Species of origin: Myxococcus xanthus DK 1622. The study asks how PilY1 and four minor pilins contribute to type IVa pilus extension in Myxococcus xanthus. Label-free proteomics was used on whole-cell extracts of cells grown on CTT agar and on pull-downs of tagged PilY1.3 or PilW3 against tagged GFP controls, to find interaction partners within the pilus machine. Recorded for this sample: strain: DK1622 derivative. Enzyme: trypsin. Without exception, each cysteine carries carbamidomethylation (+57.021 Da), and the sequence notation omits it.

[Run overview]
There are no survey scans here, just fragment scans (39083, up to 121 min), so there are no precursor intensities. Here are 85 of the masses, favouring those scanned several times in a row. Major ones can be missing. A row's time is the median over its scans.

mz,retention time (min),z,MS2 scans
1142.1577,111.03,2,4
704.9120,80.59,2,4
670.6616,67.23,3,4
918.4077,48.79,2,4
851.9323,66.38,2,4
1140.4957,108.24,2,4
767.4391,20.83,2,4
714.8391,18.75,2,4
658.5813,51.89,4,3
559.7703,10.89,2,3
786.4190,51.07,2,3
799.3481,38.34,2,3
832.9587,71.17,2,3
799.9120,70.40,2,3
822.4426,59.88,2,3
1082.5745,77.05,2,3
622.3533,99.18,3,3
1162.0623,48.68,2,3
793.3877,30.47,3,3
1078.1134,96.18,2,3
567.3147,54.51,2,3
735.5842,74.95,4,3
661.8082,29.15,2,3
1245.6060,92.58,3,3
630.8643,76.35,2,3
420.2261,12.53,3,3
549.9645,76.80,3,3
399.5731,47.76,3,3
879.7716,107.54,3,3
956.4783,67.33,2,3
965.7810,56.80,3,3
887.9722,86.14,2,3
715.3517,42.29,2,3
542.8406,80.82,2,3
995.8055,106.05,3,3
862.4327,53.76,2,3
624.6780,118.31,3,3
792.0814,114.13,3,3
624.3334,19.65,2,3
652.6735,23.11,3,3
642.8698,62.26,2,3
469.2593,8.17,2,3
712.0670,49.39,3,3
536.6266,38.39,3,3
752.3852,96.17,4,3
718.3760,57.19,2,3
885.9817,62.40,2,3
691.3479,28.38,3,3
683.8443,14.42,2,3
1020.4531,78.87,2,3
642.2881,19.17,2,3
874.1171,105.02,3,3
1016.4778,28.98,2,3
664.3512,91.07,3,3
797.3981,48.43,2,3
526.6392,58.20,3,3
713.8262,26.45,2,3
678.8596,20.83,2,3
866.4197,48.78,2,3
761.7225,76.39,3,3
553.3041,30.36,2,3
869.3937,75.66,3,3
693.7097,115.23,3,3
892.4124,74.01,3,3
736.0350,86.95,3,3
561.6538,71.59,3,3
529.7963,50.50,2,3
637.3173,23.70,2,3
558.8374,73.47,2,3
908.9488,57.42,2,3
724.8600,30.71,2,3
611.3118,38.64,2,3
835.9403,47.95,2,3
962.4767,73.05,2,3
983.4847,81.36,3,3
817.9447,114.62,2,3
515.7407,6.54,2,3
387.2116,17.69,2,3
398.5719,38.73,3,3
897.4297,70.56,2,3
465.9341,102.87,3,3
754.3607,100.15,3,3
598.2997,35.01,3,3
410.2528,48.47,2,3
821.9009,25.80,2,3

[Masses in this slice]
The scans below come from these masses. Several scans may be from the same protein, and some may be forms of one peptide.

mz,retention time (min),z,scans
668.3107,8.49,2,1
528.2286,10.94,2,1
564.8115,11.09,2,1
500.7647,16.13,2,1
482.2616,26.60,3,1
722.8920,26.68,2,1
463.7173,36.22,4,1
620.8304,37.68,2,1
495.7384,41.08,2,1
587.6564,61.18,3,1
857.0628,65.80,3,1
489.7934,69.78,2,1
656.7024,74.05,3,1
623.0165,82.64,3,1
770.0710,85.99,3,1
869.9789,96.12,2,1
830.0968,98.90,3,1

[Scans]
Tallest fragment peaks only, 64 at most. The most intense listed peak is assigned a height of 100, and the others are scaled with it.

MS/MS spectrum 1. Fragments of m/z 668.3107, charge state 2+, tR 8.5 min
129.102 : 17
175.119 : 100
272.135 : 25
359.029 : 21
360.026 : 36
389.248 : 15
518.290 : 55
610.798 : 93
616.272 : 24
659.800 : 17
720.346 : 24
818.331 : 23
Peptide call: DRQTDSDETIR
Probability: 99%
From: Guanylate kinase (gmk, Q1D3A6)
Interpreted peaks: {"y1": 175.119, "y10++": 610.798, "y4": 518.290, "b2": 272.135, "b5": 616.272, "y6": 720.346, "b7": 818.331, "prec-NH3++": 659.800, "y3": 389.248}

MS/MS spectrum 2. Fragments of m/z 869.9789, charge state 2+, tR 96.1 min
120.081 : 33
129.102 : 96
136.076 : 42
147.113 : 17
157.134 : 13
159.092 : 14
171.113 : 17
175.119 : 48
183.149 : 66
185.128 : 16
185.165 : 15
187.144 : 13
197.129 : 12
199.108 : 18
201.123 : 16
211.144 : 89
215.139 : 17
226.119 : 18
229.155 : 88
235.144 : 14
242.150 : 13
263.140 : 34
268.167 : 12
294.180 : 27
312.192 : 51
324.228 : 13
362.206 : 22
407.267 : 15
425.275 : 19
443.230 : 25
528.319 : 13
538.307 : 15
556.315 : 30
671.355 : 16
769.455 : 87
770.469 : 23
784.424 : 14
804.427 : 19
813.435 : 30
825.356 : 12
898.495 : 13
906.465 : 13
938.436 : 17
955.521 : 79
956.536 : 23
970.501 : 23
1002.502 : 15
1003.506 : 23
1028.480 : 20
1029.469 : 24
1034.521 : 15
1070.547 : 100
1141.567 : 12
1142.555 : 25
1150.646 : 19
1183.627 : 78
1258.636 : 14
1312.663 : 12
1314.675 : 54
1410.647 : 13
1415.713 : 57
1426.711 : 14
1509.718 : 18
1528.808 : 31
Peptide call: IPLTMLDGEPAAELLR
Probability: 99%
From: Lipoprotein (MXAN_6185, Q1CZ57)
Interpreted peaks: {"y10": 1070.547, "b2": 211.144, "y7": 769.455, "y9": 955.521, "y11": 1183.627, "a2": 183.149, "y13": 1415.713, "y12": 1314.675, "int. PLT": 312.192, "y1": 175.119, "y14": 1528.808, "y15++": 813.435, "b5": 556.315, "int. PLT-H2O": 294.180, "int. PLTM": 443.230, "b9": 970.501, "y15-H2O++": 804.427, "b4": 425.275, "int. LT": 215.139, "b4-H2O": 407.267, "b5-H2O": 538.307, "b7": 784.424, "int. LT-CO": 187.144, "a5": 528.319, "y8": 898.495, "b3": 324.228, "int. LT-H2O": 197.129}

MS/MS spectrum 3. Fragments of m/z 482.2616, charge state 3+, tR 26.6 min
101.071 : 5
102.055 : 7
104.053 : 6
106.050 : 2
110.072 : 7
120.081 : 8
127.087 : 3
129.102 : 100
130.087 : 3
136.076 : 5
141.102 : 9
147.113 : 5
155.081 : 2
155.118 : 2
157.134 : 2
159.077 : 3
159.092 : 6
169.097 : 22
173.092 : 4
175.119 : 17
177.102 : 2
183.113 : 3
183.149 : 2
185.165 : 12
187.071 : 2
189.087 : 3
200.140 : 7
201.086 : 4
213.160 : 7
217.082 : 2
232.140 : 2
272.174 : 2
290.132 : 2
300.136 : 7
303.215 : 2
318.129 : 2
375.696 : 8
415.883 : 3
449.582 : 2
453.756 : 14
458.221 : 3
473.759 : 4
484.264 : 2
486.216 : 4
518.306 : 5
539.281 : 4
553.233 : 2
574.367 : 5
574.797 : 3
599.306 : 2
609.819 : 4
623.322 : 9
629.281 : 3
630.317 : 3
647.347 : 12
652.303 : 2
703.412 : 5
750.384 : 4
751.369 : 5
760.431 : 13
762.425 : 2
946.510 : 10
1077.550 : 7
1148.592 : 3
Peptide call: AKPAMWIENTKR
Probability: 99%
From: Lipoprotein (MXAN_6185, Q1CZ57)
Interpreted peaks: {"y1": 175.119, "y6": 760.431, "y5": 647.347, "y7": 946.510, "y10++": 623.322, "b2": 200.140, "immonium E": 102.055, "y8": 1077.550, "int. PAM": 300.136, "immonium M": 104.053, "immonium W": 159.092, "y4": 518.306, "y7++": 473.759, "y8++": 539.281, "int. PAMW": 486.216, "y10+++": 415.883, "int. IENT": 458.221, "b2-NH3": 183.113, "y9++": 574.797, "y5-NH3": 630.317, "y9": 1148.592, "y2": 303.215}

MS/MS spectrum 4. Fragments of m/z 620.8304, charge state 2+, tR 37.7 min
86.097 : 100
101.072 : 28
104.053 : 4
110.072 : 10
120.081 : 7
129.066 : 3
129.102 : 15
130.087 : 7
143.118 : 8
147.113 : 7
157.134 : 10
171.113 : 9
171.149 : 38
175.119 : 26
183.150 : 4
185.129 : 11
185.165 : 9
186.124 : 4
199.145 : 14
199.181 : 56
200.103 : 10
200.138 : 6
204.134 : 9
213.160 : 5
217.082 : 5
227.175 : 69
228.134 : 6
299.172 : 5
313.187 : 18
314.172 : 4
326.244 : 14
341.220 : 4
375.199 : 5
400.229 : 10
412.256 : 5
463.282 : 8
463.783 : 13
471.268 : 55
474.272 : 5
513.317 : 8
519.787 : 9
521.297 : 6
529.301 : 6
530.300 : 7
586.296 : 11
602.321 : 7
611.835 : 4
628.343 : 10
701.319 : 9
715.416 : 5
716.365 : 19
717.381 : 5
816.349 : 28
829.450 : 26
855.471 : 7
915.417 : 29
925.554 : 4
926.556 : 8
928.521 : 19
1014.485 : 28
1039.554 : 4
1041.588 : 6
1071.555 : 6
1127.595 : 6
Peptide call: ILVVDDDPQAR
Probability: 99%
From: a variant or close relative of PilR2 (pilR2, Q306N7)
Interpreted peaks: {"immonium L/I": 86.097, "b2": 227.175, "a2": 199.181, "y4": 471.268, "int. VV-CO": 171.149, "y8": 915.417, "y7": 816.349, "y9": 1014.485, "immonium Q": 101.072, "y1": 175.119, "b3": 326.244, "int. VV": 199.145, "y5": 586.296, "int. QA": 200.103, "y6": 701.319, "int. LV-CO": 185.165, "int. LV": 213.160, "int. VVD": 314.172}
Probable co-eluting peptide: VASENLDLPAGR [z=2] - b2 171.113, y4 400.229, y5 513.317, y6 628.343, y8 855.471

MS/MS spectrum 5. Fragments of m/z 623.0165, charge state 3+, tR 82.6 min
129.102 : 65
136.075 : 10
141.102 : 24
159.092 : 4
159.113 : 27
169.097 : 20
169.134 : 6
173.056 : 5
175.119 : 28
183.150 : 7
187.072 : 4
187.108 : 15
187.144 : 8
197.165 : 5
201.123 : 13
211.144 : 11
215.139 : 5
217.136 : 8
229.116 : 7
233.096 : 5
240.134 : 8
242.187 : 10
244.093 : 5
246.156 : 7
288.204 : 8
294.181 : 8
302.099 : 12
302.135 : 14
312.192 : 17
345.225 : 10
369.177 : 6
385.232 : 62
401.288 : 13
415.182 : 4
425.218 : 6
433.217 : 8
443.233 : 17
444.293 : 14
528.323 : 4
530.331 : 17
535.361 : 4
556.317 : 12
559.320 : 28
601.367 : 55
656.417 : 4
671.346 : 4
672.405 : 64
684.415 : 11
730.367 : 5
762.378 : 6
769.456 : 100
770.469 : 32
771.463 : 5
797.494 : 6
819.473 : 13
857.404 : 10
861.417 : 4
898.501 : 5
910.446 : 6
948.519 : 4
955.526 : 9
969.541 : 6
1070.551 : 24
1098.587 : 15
Against scan 2, this peptide measures about 128.08 Da heavier. The peaks in common include that scan's y1, y7, y8, y9 and y10. Shifted by that mass: scan 2's b5 to 684.415 (b6 here), b9 to 1098.587 (b10 here).
Peptide call: KIPLTMLDGEPAAELLR
Probability: 99%
From: Lipoprotein (MXAN_6185, Q1CZ57)
Interpreted peaks: {"y7": 769.456, "y6": 672.405, "y7++": 385.232, "y5": 601.367, "y1": 175.119, "y10": 1070.551, "int. PA-CO": 141.102, "int. PA": 169.097, "int. PLTM": 443.233, "y4": 530.331, "int. PLT": 312.192, "b10": 1098.587, "y3": 401.288, "int. PLTML": 556.317, "int. DGE": 302.099, "int. IP": 211.144, "b6": 684.415, "b2": 242.187, "y9": 955.526, "int. PAA": 240.134, "int. LT-CO": 187.144, "y2": 288.204, "int. PLT-H2O": 294.181, "int. IP-CO": 183.150, "b9": 969.541, "b7": 797.494, "int. EPAA": 369.177, "int. LT": 215.139, "int. TM": 233.096, "int. DG": 173.056, "y8": 898.501, "int. PLTMLD": 671.346, "b5-H2O": 535.361, "a6": 656.417, "int. GE": 187.072, "int. LDGE": 415.182}

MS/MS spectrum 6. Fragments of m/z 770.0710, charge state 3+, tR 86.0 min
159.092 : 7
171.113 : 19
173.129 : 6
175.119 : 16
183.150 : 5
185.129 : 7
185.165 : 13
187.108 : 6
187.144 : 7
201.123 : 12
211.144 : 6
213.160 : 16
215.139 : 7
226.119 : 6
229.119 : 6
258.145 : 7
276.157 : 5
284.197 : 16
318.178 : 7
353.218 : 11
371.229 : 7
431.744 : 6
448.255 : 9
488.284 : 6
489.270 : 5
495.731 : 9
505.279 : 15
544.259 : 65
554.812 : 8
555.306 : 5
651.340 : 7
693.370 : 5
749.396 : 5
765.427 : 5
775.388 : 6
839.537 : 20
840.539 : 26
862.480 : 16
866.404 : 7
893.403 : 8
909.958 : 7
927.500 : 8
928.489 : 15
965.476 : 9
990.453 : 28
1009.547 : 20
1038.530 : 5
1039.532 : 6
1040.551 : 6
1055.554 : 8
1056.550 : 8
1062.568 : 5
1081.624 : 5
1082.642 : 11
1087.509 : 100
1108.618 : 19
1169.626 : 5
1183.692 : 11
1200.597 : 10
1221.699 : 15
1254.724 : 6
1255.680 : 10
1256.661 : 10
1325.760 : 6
Peptide call: KHPDAVTIFVLPPSMEELER
Probability: 90%
From: Guanylate kinase (gmk, Q1D3A6)
Interpreted peaks: {"y9": 1087.509, "y9++": 544.259, "y8": 990.453, "b9": 1009.547, "int. AV": 171.113, "b10": 1108.618, "y1": 175.119, "b8": 862.480, "int. VL": 213.160, "b11": 1221.699, "b9++": 505.279, "int. VL-CO": 185.165, "int. VT": 201.123, "y10": 1200.597, "y8++": 495.731, "b10++": 554.812, "y7": 893.403, "int. TI-CO": 187.144, "int. TI": 215.139, "b8++": 431.744, "int. VT-CO": 173.129, "int. LP": 211.144, "int. LP-CO": 183.150, "b7": 749.396}

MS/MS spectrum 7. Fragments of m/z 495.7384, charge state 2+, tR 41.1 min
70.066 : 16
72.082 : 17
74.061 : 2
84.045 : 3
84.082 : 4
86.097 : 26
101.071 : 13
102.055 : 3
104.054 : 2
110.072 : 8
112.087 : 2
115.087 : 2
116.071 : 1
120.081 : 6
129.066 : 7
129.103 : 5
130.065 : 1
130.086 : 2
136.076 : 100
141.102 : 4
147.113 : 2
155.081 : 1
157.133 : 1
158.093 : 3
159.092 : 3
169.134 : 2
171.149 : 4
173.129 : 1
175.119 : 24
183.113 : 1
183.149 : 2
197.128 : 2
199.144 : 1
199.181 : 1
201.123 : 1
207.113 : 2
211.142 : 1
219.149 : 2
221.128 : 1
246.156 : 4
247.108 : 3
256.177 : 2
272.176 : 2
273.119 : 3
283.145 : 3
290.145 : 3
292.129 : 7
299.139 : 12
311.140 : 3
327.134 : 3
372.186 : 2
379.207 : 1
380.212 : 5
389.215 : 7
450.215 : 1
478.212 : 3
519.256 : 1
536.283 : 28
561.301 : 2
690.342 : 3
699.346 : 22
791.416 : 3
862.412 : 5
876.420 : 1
Peptide call: GAYYFVDR
Probability: 99%
From: Lipoprotein (MXAN_6185, Q1CZ57)
Interpreted peaks: {"immonium Y": 136.076, "y4": 536.283, "y1": 175.119, "y5": 699.346, "immonium V": 72.082, "a2": 101.071, "int. YY-CO": 299.139, "y3": 389.215, "b2": 129.066, "b3": 292.129, "immonium F": 120.081, "y6": 862.412, "y2-NH3": 273.119, "y1-NH3": 158.093, "int. YF": 311.140, "int. YF-CO": 283.145, "int. YY": 327.134, "y2": 290.145, "immonium R-NH3": 112.087, "y3-NH3": 372.186, "y4-NH3": 519.256}

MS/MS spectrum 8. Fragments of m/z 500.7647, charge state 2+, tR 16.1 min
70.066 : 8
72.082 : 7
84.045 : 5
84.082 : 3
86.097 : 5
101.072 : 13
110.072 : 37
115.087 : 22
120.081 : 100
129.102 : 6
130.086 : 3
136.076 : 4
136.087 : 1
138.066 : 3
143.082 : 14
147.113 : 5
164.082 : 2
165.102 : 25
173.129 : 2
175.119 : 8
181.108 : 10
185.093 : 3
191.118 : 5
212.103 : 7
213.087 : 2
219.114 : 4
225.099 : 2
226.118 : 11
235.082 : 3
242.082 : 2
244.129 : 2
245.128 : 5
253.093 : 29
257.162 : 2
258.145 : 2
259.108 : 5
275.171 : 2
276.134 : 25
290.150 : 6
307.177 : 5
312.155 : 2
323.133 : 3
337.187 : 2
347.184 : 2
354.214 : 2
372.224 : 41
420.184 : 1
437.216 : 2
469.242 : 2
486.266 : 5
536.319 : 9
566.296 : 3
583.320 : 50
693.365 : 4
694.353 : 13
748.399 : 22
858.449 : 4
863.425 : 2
Peptide call: AAFQPNPQK
Probability: 99%
From: Lipoprotein (MXAN_6185, Q1CZ57)
Interpreted peaks: {"immonium F": 120.081, "y5": 583.320, "y3": 372.224, "int. FQ": 276.134, "a2": 115.087, "b2": 143.082, "immonium Q": 101.072, "y6-NH3": 694.353, "int. QP": 226.118, "immonium P": 70.066, "int. PN": 212.103, "b3": 290.150, "y1-H2O": 129.102, "immonium Q-NH3": 84.045, "y4": 486.266, "y1": 147.113, "int. AF-CO": 191.118, "y7": 858.449, "int. AF": 219.114, "immonium K-NH3": 84.082, "y1-NH3": 130.086, "y5-NH3": 566.296, "y3-H2O": 354.214, "int. QPNP": 437.216, "y2-NH3": 258.145, "y2": 275.171, "y2-H2O": 257.162, "y4-NH3": 469.242}

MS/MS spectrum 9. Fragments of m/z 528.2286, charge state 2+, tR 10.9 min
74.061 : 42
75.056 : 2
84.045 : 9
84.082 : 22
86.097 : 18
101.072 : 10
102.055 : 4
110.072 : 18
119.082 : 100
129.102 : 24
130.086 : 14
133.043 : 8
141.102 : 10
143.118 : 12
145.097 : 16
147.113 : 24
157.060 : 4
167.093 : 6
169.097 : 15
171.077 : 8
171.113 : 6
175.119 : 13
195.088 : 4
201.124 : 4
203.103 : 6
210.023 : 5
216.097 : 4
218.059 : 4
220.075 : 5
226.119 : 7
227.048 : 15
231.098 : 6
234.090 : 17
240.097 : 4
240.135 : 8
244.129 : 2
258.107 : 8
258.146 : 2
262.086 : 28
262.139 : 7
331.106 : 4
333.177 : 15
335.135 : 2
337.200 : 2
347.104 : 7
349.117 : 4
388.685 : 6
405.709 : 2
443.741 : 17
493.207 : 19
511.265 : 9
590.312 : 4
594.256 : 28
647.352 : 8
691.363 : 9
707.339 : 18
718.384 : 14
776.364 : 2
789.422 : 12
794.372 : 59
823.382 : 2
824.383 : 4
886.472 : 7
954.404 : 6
Peptide call: TCSLTCGEK
Probability: 99%
From: Lipoprotein (MXAN_6185, Q1CZ57)
Interpreted peaks: {"y7": 794.372, "a1": 74.061, "y5": 594.256, "b2": 262.086, "y1": 147.113, "y1-H2O": 129.102, "immonium K-NH3": 84.082, "y4": 493.207, "immonium L/I": 86.097, "y6": 707.339, "a2": 234.090, "y3": 333.177, "y1-NH3": 130.086, "immonium E-H2O": 84.045, "immonium C(cam)": 133.043, "int. CGE": 347.104, "y8": 954.404, "y7-H2O++": 388.685, "immonium E": 102.055, "b3": 349.117, "b3-H2O": 331.106, "y2-H2O": 258.146, "y7-H2O": 776.364}

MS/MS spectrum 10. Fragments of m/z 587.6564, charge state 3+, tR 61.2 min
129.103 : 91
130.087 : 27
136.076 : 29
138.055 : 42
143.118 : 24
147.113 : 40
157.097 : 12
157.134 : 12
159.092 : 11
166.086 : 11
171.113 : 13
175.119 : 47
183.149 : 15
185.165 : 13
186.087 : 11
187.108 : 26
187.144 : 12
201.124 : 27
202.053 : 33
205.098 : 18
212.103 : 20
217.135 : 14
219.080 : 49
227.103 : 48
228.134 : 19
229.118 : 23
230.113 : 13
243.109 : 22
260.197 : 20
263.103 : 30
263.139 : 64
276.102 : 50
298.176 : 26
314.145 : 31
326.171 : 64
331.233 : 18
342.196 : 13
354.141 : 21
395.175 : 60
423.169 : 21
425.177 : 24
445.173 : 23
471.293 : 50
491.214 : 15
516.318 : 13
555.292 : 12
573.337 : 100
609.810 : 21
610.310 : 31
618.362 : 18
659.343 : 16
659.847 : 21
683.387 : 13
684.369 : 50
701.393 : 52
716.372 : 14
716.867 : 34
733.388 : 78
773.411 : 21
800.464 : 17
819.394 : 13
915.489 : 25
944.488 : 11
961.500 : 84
Peptide call: KSAAIFDIDVQGGQAIK
Probability: 99%
From: Guanylate kinase (gmk, Q1D3A6)
Interpreted peaks: {"y6": 573.337, "y1-H2O": 129.103, "b9": 961.500, "b7": 733.388, "y7": 701.393, "b5": 471.293, "y7-NH3": 684.369, "y1": 147.113, "int. GGQA": 314.145, "y1-NH3": 130.087, "y9": 915.489, "int. QGG": 243.109, "y15++": 773.411, "int. SAA-H2O": 212.103, "y2": 260.197, "y3": 331.233, "b6": 618.362, "y8": 800.464, "int. FDID": 491.214, "y5": 516.318, "int. SAA": 230.113}

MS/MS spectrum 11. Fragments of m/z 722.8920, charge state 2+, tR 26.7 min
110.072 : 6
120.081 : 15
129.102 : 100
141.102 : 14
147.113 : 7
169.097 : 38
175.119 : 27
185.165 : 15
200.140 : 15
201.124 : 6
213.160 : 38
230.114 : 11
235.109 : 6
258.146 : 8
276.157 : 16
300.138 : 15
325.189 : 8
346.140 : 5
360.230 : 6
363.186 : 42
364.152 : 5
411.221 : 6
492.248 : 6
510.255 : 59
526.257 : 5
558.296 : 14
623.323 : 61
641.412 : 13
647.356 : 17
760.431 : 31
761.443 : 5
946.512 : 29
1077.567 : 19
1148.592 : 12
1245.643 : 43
The same neutral mass as scan 3, at another charge and at about the same time. Shared peaks include scan 3's b2, y1, y6, y7, y9 and y10++.
Peptide call: AKPAMWIENTKR
Probability: 99%
From: Lipoprotein (MXAN_6185, Q1CZ57)
Interpreted peaks: {"y10++": 623.323, "y10": 1245.643, "y6": 760.431, "y7": 946.512, "y1": 175.119, "b2": 200.140, "int. PAM": 300.138, "y9": 1148.592}

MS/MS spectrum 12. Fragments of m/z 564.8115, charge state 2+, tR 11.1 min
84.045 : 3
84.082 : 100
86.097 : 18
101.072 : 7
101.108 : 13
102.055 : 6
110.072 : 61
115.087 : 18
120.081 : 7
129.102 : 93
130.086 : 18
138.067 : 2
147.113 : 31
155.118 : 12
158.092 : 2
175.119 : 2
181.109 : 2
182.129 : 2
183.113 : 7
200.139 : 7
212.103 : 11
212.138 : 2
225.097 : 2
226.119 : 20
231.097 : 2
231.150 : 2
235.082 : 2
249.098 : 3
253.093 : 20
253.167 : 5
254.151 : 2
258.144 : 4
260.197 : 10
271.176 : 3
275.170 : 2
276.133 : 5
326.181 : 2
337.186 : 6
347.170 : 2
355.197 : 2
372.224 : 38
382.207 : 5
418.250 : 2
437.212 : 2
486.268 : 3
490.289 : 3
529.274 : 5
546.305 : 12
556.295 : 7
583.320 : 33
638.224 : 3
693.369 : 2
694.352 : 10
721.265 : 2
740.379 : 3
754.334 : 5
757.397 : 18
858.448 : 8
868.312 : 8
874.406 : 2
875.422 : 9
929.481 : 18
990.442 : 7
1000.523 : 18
Relative to scan 8, this peptide measures about 128.09 Da heavier. Recurring here: that scan's y1, y2, y3, y4, y5 and y7. Moved by the same mass: that scan's b2 to 271.176 (b3 here), b3 to 418.250 (b4 here).
Peptide call: KAAFQPNPQK
Probability: 99%
From: Lipoprotein (MXAN_6185, Q1CZ57)
Interpreted peaks: {"immonium K-NH3": 84.082, "y1-H2O": 129.102, "y3": 372.224, "y5": 583.320, "y1": 147.113, "y1-NH3": 130.086, "b7": 757.397, "y9": 1000.523, "y8": 929.481, "a1": 101.108, "b5": 546.305, "y6-NH3": 694.352, "y7": 858.448, "b2-NH3": 183.113, "prec-NH3++": 556.295, "b2": 200.139, "immonium Q": 101.072, "immonium F": 120.081, "b3-H2O": 253.167, "b5-NH3": 529.274, "y2-NH3": 258.144, "b3": 271.176, "immonium Q-NH3": 84.045, "y4": 486.268, "b7-NH3": 740.379, "int. QPNP": 437.212, "b3-NH3": 254.151, "y3-NH3": 355.197, "b4": 418.250, "b2-H2O": 182.129, "int. AFQ": 347.170, "y2": 275.170}

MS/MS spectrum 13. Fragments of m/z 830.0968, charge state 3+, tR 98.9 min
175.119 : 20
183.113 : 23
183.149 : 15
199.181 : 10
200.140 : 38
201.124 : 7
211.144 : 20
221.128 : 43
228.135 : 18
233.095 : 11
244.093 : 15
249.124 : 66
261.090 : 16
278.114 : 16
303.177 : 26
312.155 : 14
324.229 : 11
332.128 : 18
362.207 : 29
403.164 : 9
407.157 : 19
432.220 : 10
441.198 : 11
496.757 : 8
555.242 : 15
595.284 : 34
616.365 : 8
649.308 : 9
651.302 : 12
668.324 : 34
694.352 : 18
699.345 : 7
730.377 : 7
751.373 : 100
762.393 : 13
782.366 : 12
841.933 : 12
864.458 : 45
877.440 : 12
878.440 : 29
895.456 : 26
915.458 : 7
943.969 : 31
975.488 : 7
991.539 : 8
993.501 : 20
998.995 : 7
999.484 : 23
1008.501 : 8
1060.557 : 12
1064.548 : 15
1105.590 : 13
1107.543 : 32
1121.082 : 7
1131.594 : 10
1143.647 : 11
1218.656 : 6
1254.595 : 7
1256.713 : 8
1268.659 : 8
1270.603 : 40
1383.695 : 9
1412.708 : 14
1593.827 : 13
Peptide call: QVPVDENLPLIYNELGVYEGAR
Probability: 99%
From: Lipoprotein (MXAN_6185, Q1CZ57)
Interpreted peaks: {"y7": 751.373, "y8": 864.458, "y11": 1270.603, "a2": 200.140, "y5": 595.284, "b6": 668.324, "y10": 1107.543, "y3": 303.177, "b8": 895.456, "int. LP": 211.144, "y1": 175.119, "y9": 993.501, "int. YNE": 407.157, "b2": 228.135, "y6": 694.352, "int. YN": 278.114, "int. PVDEN": 555.242, "int. LP-CO": 183.149, "int. EN": 244.093, "int. PVD": 312.155, "b10": 1105.590, "y14": 1593.827, "b6-NH3": 651.302, "b7": 782.366, "b8-H2O": 877.440, "int. PVDE": 441.198, "int. LPL": 324.229, "y4": 432.220, "y12": 1383.695, "int. PLIYNE": 730.377}

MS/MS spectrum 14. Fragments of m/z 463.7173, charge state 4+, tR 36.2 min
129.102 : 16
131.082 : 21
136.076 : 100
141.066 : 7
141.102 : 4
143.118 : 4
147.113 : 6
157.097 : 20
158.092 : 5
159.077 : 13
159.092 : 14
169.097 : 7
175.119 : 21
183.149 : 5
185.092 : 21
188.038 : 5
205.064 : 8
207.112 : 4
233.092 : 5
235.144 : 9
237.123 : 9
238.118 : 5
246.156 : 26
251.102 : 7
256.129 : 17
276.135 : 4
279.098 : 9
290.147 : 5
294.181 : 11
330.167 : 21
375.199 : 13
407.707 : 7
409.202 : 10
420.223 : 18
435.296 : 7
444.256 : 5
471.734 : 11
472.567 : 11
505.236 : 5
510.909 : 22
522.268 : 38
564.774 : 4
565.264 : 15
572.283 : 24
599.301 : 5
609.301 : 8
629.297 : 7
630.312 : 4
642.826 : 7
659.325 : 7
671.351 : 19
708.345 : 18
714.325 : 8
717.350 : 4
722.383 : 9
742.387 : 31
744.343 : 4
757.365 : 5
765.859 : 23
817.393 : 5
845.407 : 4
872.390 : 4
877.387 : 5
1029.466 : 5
Peptide call: GTYDMVRPDGTHFEAR
Probability: 99%
From: Protein ApaG (MXAN_1536, Q1DC35)
Interpreted peaks: {"immonium Y": 136.076, "y4": 522.268, "y2": 246.156, "y13++": 765.859, "y13+++": 510.909, "a2": 131.082, "y5++": 330.167, "y1": 175.119, "y12++": 708.345, "y14+++": 565.264, "y3": 375.199, "b2": 159.077, "y12+++": 472.567, "y7++": 409.202, "int. YD": 279.098, "y11++": 642.826, "y5": 659.325, "b2-H2O": 141.066, "int. YD-CO": 251.102, "y7": 817.393, "y9": 1029.466, "y4-NH3": 505.236, "y1-NH3": 158.092}

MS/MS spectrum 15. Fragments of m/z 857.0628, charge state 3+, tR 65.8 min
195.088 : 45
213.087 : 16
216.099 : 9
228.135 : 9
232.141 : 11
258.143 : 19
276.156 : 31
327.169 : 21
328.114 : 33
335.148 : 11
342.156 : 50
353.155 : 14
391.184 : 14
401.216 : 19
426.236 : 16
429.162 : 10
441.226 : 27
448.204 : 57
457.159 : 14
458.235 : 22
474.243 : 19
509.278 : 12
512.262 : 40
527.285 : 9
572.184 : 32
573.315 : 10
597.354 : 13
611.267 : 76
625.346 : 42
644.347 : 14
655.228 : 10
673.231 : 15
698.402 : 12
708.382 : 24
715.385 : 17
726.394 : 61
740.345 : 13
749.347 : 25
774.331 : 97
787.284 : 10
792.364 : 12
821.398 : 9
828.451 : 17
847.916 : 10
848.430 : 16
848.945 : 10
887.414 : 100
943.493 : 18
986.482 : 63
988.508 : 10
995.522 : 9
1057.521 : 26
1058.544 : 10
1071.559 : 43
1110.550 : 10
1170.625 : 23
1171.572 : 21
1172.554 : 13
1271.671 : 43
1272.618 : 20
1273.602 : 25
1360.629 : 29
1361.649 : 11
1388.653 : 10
Peptide call: GHFVALTPDDEDTNAVLYYGDEK
Probability: 99%
From: Lipoprotein (MXAN_6185, Q1CZ57)
Interpreted peaks: {"y7": 887.414, "y6": 774.331, "y5": 611.267, "y8": 986.482, "b7": 726.394, "y4": 448.204, "b3": 342.156, "b2": 195.088, "b6": 625.346, "b5": 512.262, "int. PDD": 328.114, "int. PDDED": 572.184, "y2": 276.156, "b4": 441.226, "y9": 1057.521, "b7-H2O": 708.382, "y10": 1171.572, "y11": 1272.618, "y2-H2O": 258.143, "int. PD": 213.087, "int. PDDEDT": 673.231, "int. PDDE": 457.159, "y3": 391.184, "a6": 597.354, "a7": 698.402, "int. TPDD": 429.162, "int. TN": 216.099}
Probable co-eluting peptide: SGVTVTVQDIAAVGGGGAR [z=2] - y6 474.243, y7 573.315, y8 644.347, y9 715.385, y11 943.493, y12 1071.559, y13 1170.625, y14 1271.671

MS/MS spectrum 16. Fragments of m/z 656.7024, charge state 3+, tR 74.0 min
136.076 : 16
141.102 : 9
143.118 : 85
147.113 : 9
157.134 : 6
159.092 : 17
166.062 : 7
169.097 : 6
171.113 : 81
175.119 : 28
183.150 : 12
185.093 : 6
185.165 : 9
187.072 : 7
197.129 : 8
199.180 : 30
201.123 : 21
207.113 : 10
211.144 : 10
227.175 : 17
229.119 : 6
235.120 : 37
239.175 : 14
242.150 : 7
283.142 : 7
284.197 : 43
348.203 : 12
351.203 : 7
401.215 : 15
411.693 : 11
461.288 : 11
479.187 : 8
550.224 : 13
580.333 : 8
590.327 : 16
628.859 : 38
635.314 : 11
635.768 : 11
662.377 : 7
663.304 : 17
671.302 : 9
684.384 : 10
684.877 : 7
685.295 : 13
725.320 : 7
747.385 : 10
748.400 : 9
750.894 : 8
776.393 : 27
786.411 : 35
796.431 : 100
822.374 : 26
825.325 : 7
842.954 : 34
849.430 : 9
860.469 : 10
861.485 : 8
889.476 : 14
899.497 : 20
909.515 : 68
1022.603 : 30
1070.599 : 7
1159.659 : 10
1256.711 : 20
Peptide call: AVLLADEPHILPANLPER
Probability: 99%
From: PilR2 (pilR2, Q306N7)
Interpreted peaks: {"y7": 796.431, "a2": 143.118, "b2": 171.113, "y8": 909.515, "b3": 284.197, "y11++": 628.859, "int. PH": 235.120, "y14++": 786.411, "y15++": 842.954, "int. LL-CO": 199.180, "y9": 1022.603, "y1": 175.119, "y11": 1256.711, "y16++": 899.497, "int. LL": 227.175, "y3": 401.215, "int. PHI": 348.203, "int. LP-CO": 183.150, "int. PHIL": 461.288, "int. LP": 211.144, "y10": 1159.659, "int. PA-CO": 141.102, "y13++": 750.894, "y10++": 580.333, "int. DEPH": 479.187, "int. PAN": 283.142, "int. AD": 187.072, "int. PA": 169.097}

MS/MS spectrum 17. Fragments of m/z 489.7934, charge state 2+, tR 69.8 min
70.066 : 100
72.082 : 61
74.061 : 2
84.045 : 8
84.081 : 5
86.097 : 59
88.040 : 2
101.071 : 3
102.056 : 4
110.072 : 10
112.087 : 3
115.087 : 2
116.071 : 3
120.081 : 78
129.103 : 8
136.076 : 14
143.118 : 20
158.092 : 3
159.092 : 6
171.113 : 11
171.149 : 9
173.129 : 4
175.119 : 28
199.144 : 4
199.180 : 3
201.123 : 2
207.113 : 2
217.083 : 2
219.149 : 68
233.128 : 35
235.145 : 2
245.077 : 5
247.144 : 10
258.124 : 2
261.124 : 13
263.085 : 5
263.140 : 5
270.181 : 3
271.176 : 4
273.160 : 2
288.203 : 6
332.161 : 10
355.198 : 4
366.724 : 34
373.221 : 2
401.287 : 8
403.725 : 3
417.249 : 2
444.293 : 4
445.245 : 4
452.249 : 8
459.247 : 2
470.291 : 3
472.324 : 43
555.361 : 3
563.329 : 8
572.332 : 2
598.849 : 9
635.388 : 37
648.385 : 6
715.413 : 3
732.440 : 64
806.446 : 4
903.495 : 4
Peptide call: FVPYALLR
Probability: 99%
From: Lipoprotein (MXAN_6185, Q1CZ57)
Interpreted peaks: {"immonium P": 70.066, "immonium F": 120.081, "a2": 219.149, "y6": 732.440, "immonium V": 72.082, "immonium L/I": 86.097, "y4": 472.324, "y5": 635.388, "int. PY-CO": 233.128, "y6++": 366.724, "y1": 175.119, "immonium Y": 136.076, "int. PY": 261.124, "int. PYA": 332.161, "b2": 247.144, "y3": 401.287, "y2": 288.203, "int. PYAL": 445.245, "y2-NH3": 271.176, "y6-NH3": 715.413, "y1-NH3": 158.092, "immonium R-NH3": 112.087}
Probable co-eluting peptide: VVLSLGQDEIPPHLHFR [z=4] - b2 199.144, y3 459.247, y4 572.332, y6 806.446, y7 903.495

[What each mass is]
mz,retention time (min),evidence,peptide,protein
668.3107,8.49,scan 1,DRQTDSDETIR,gmk
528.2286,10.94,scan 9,TCSLTCGEK,Lipoprotein (Q1CZ57)
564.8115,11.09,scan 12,KAAFQPNPQK,Lipoprotein (Q1CZ57)
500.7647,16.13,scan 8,AAFQPNPQK,Lipoprotein (Q1CZ57)
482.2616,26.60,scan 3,AKPAMWIENTKR,Lipoprotein (Q1CZ57)
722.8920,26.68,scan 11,AKPAMWIENTKR,Lipoprotein (Q1CZ57)
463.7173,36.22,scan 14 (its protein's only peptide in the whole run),GTYDMVRPDGTHFEAR,Protein ApaG (Q1DC35) (rests on one peptide)
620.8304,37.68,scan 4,ILVVDDDPQAR,a variant or close relative of pilR2
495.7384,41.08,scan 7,GAYYFVDR,Lipoprotein (Q1CZ57)
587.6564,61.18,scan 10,KSAAIFDIDVQGGQAIK,gmk
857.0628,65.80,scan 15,GHFVALTPDDEDTNAVLYYGDEK,Lipoprotein (Q1CZ57)
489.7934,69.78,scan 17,FVPYALLR,Lipoprotein (Q1CZ57)
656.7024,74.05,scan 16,AVLLADEPHILPANLPER,pilR2
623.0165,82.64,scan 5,KIPLTMLDGEPAAELLR,Lipoprotein (Q1CZ57)
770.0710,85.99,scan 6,KHPDAVTIFVLPPSMEELER,gmk
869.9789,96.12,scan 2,IPLTMLDGEPAAELLR,Lipoprotein (Q1CZ57)
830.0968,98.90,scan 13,QVPVDENLPLIYNELGVYEGAR,Lipoprotein (Q1CZ57)

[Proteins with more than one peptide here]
- Scans 1, 6 and 10: 3 peptides of Guanylate kinase (gmk, Q1D3A6). These scans cover residues 100-116, 118-137 and 141-151 of its 209 residues.
- Scans 2, 3, 5, 7, 8, 9, 11, 12, 13, 15 and 17: 10 peptides of Lipoprotein (MXAN_6185, Q1CZ57). These scans cover residues 51-73, 123-166, 170-177, 228-239 and 245-266 of its 274 residues.
- Scans 4 and 16: 2 peptides of PilR2 (pilR2, Q306N7) or of its close relatives.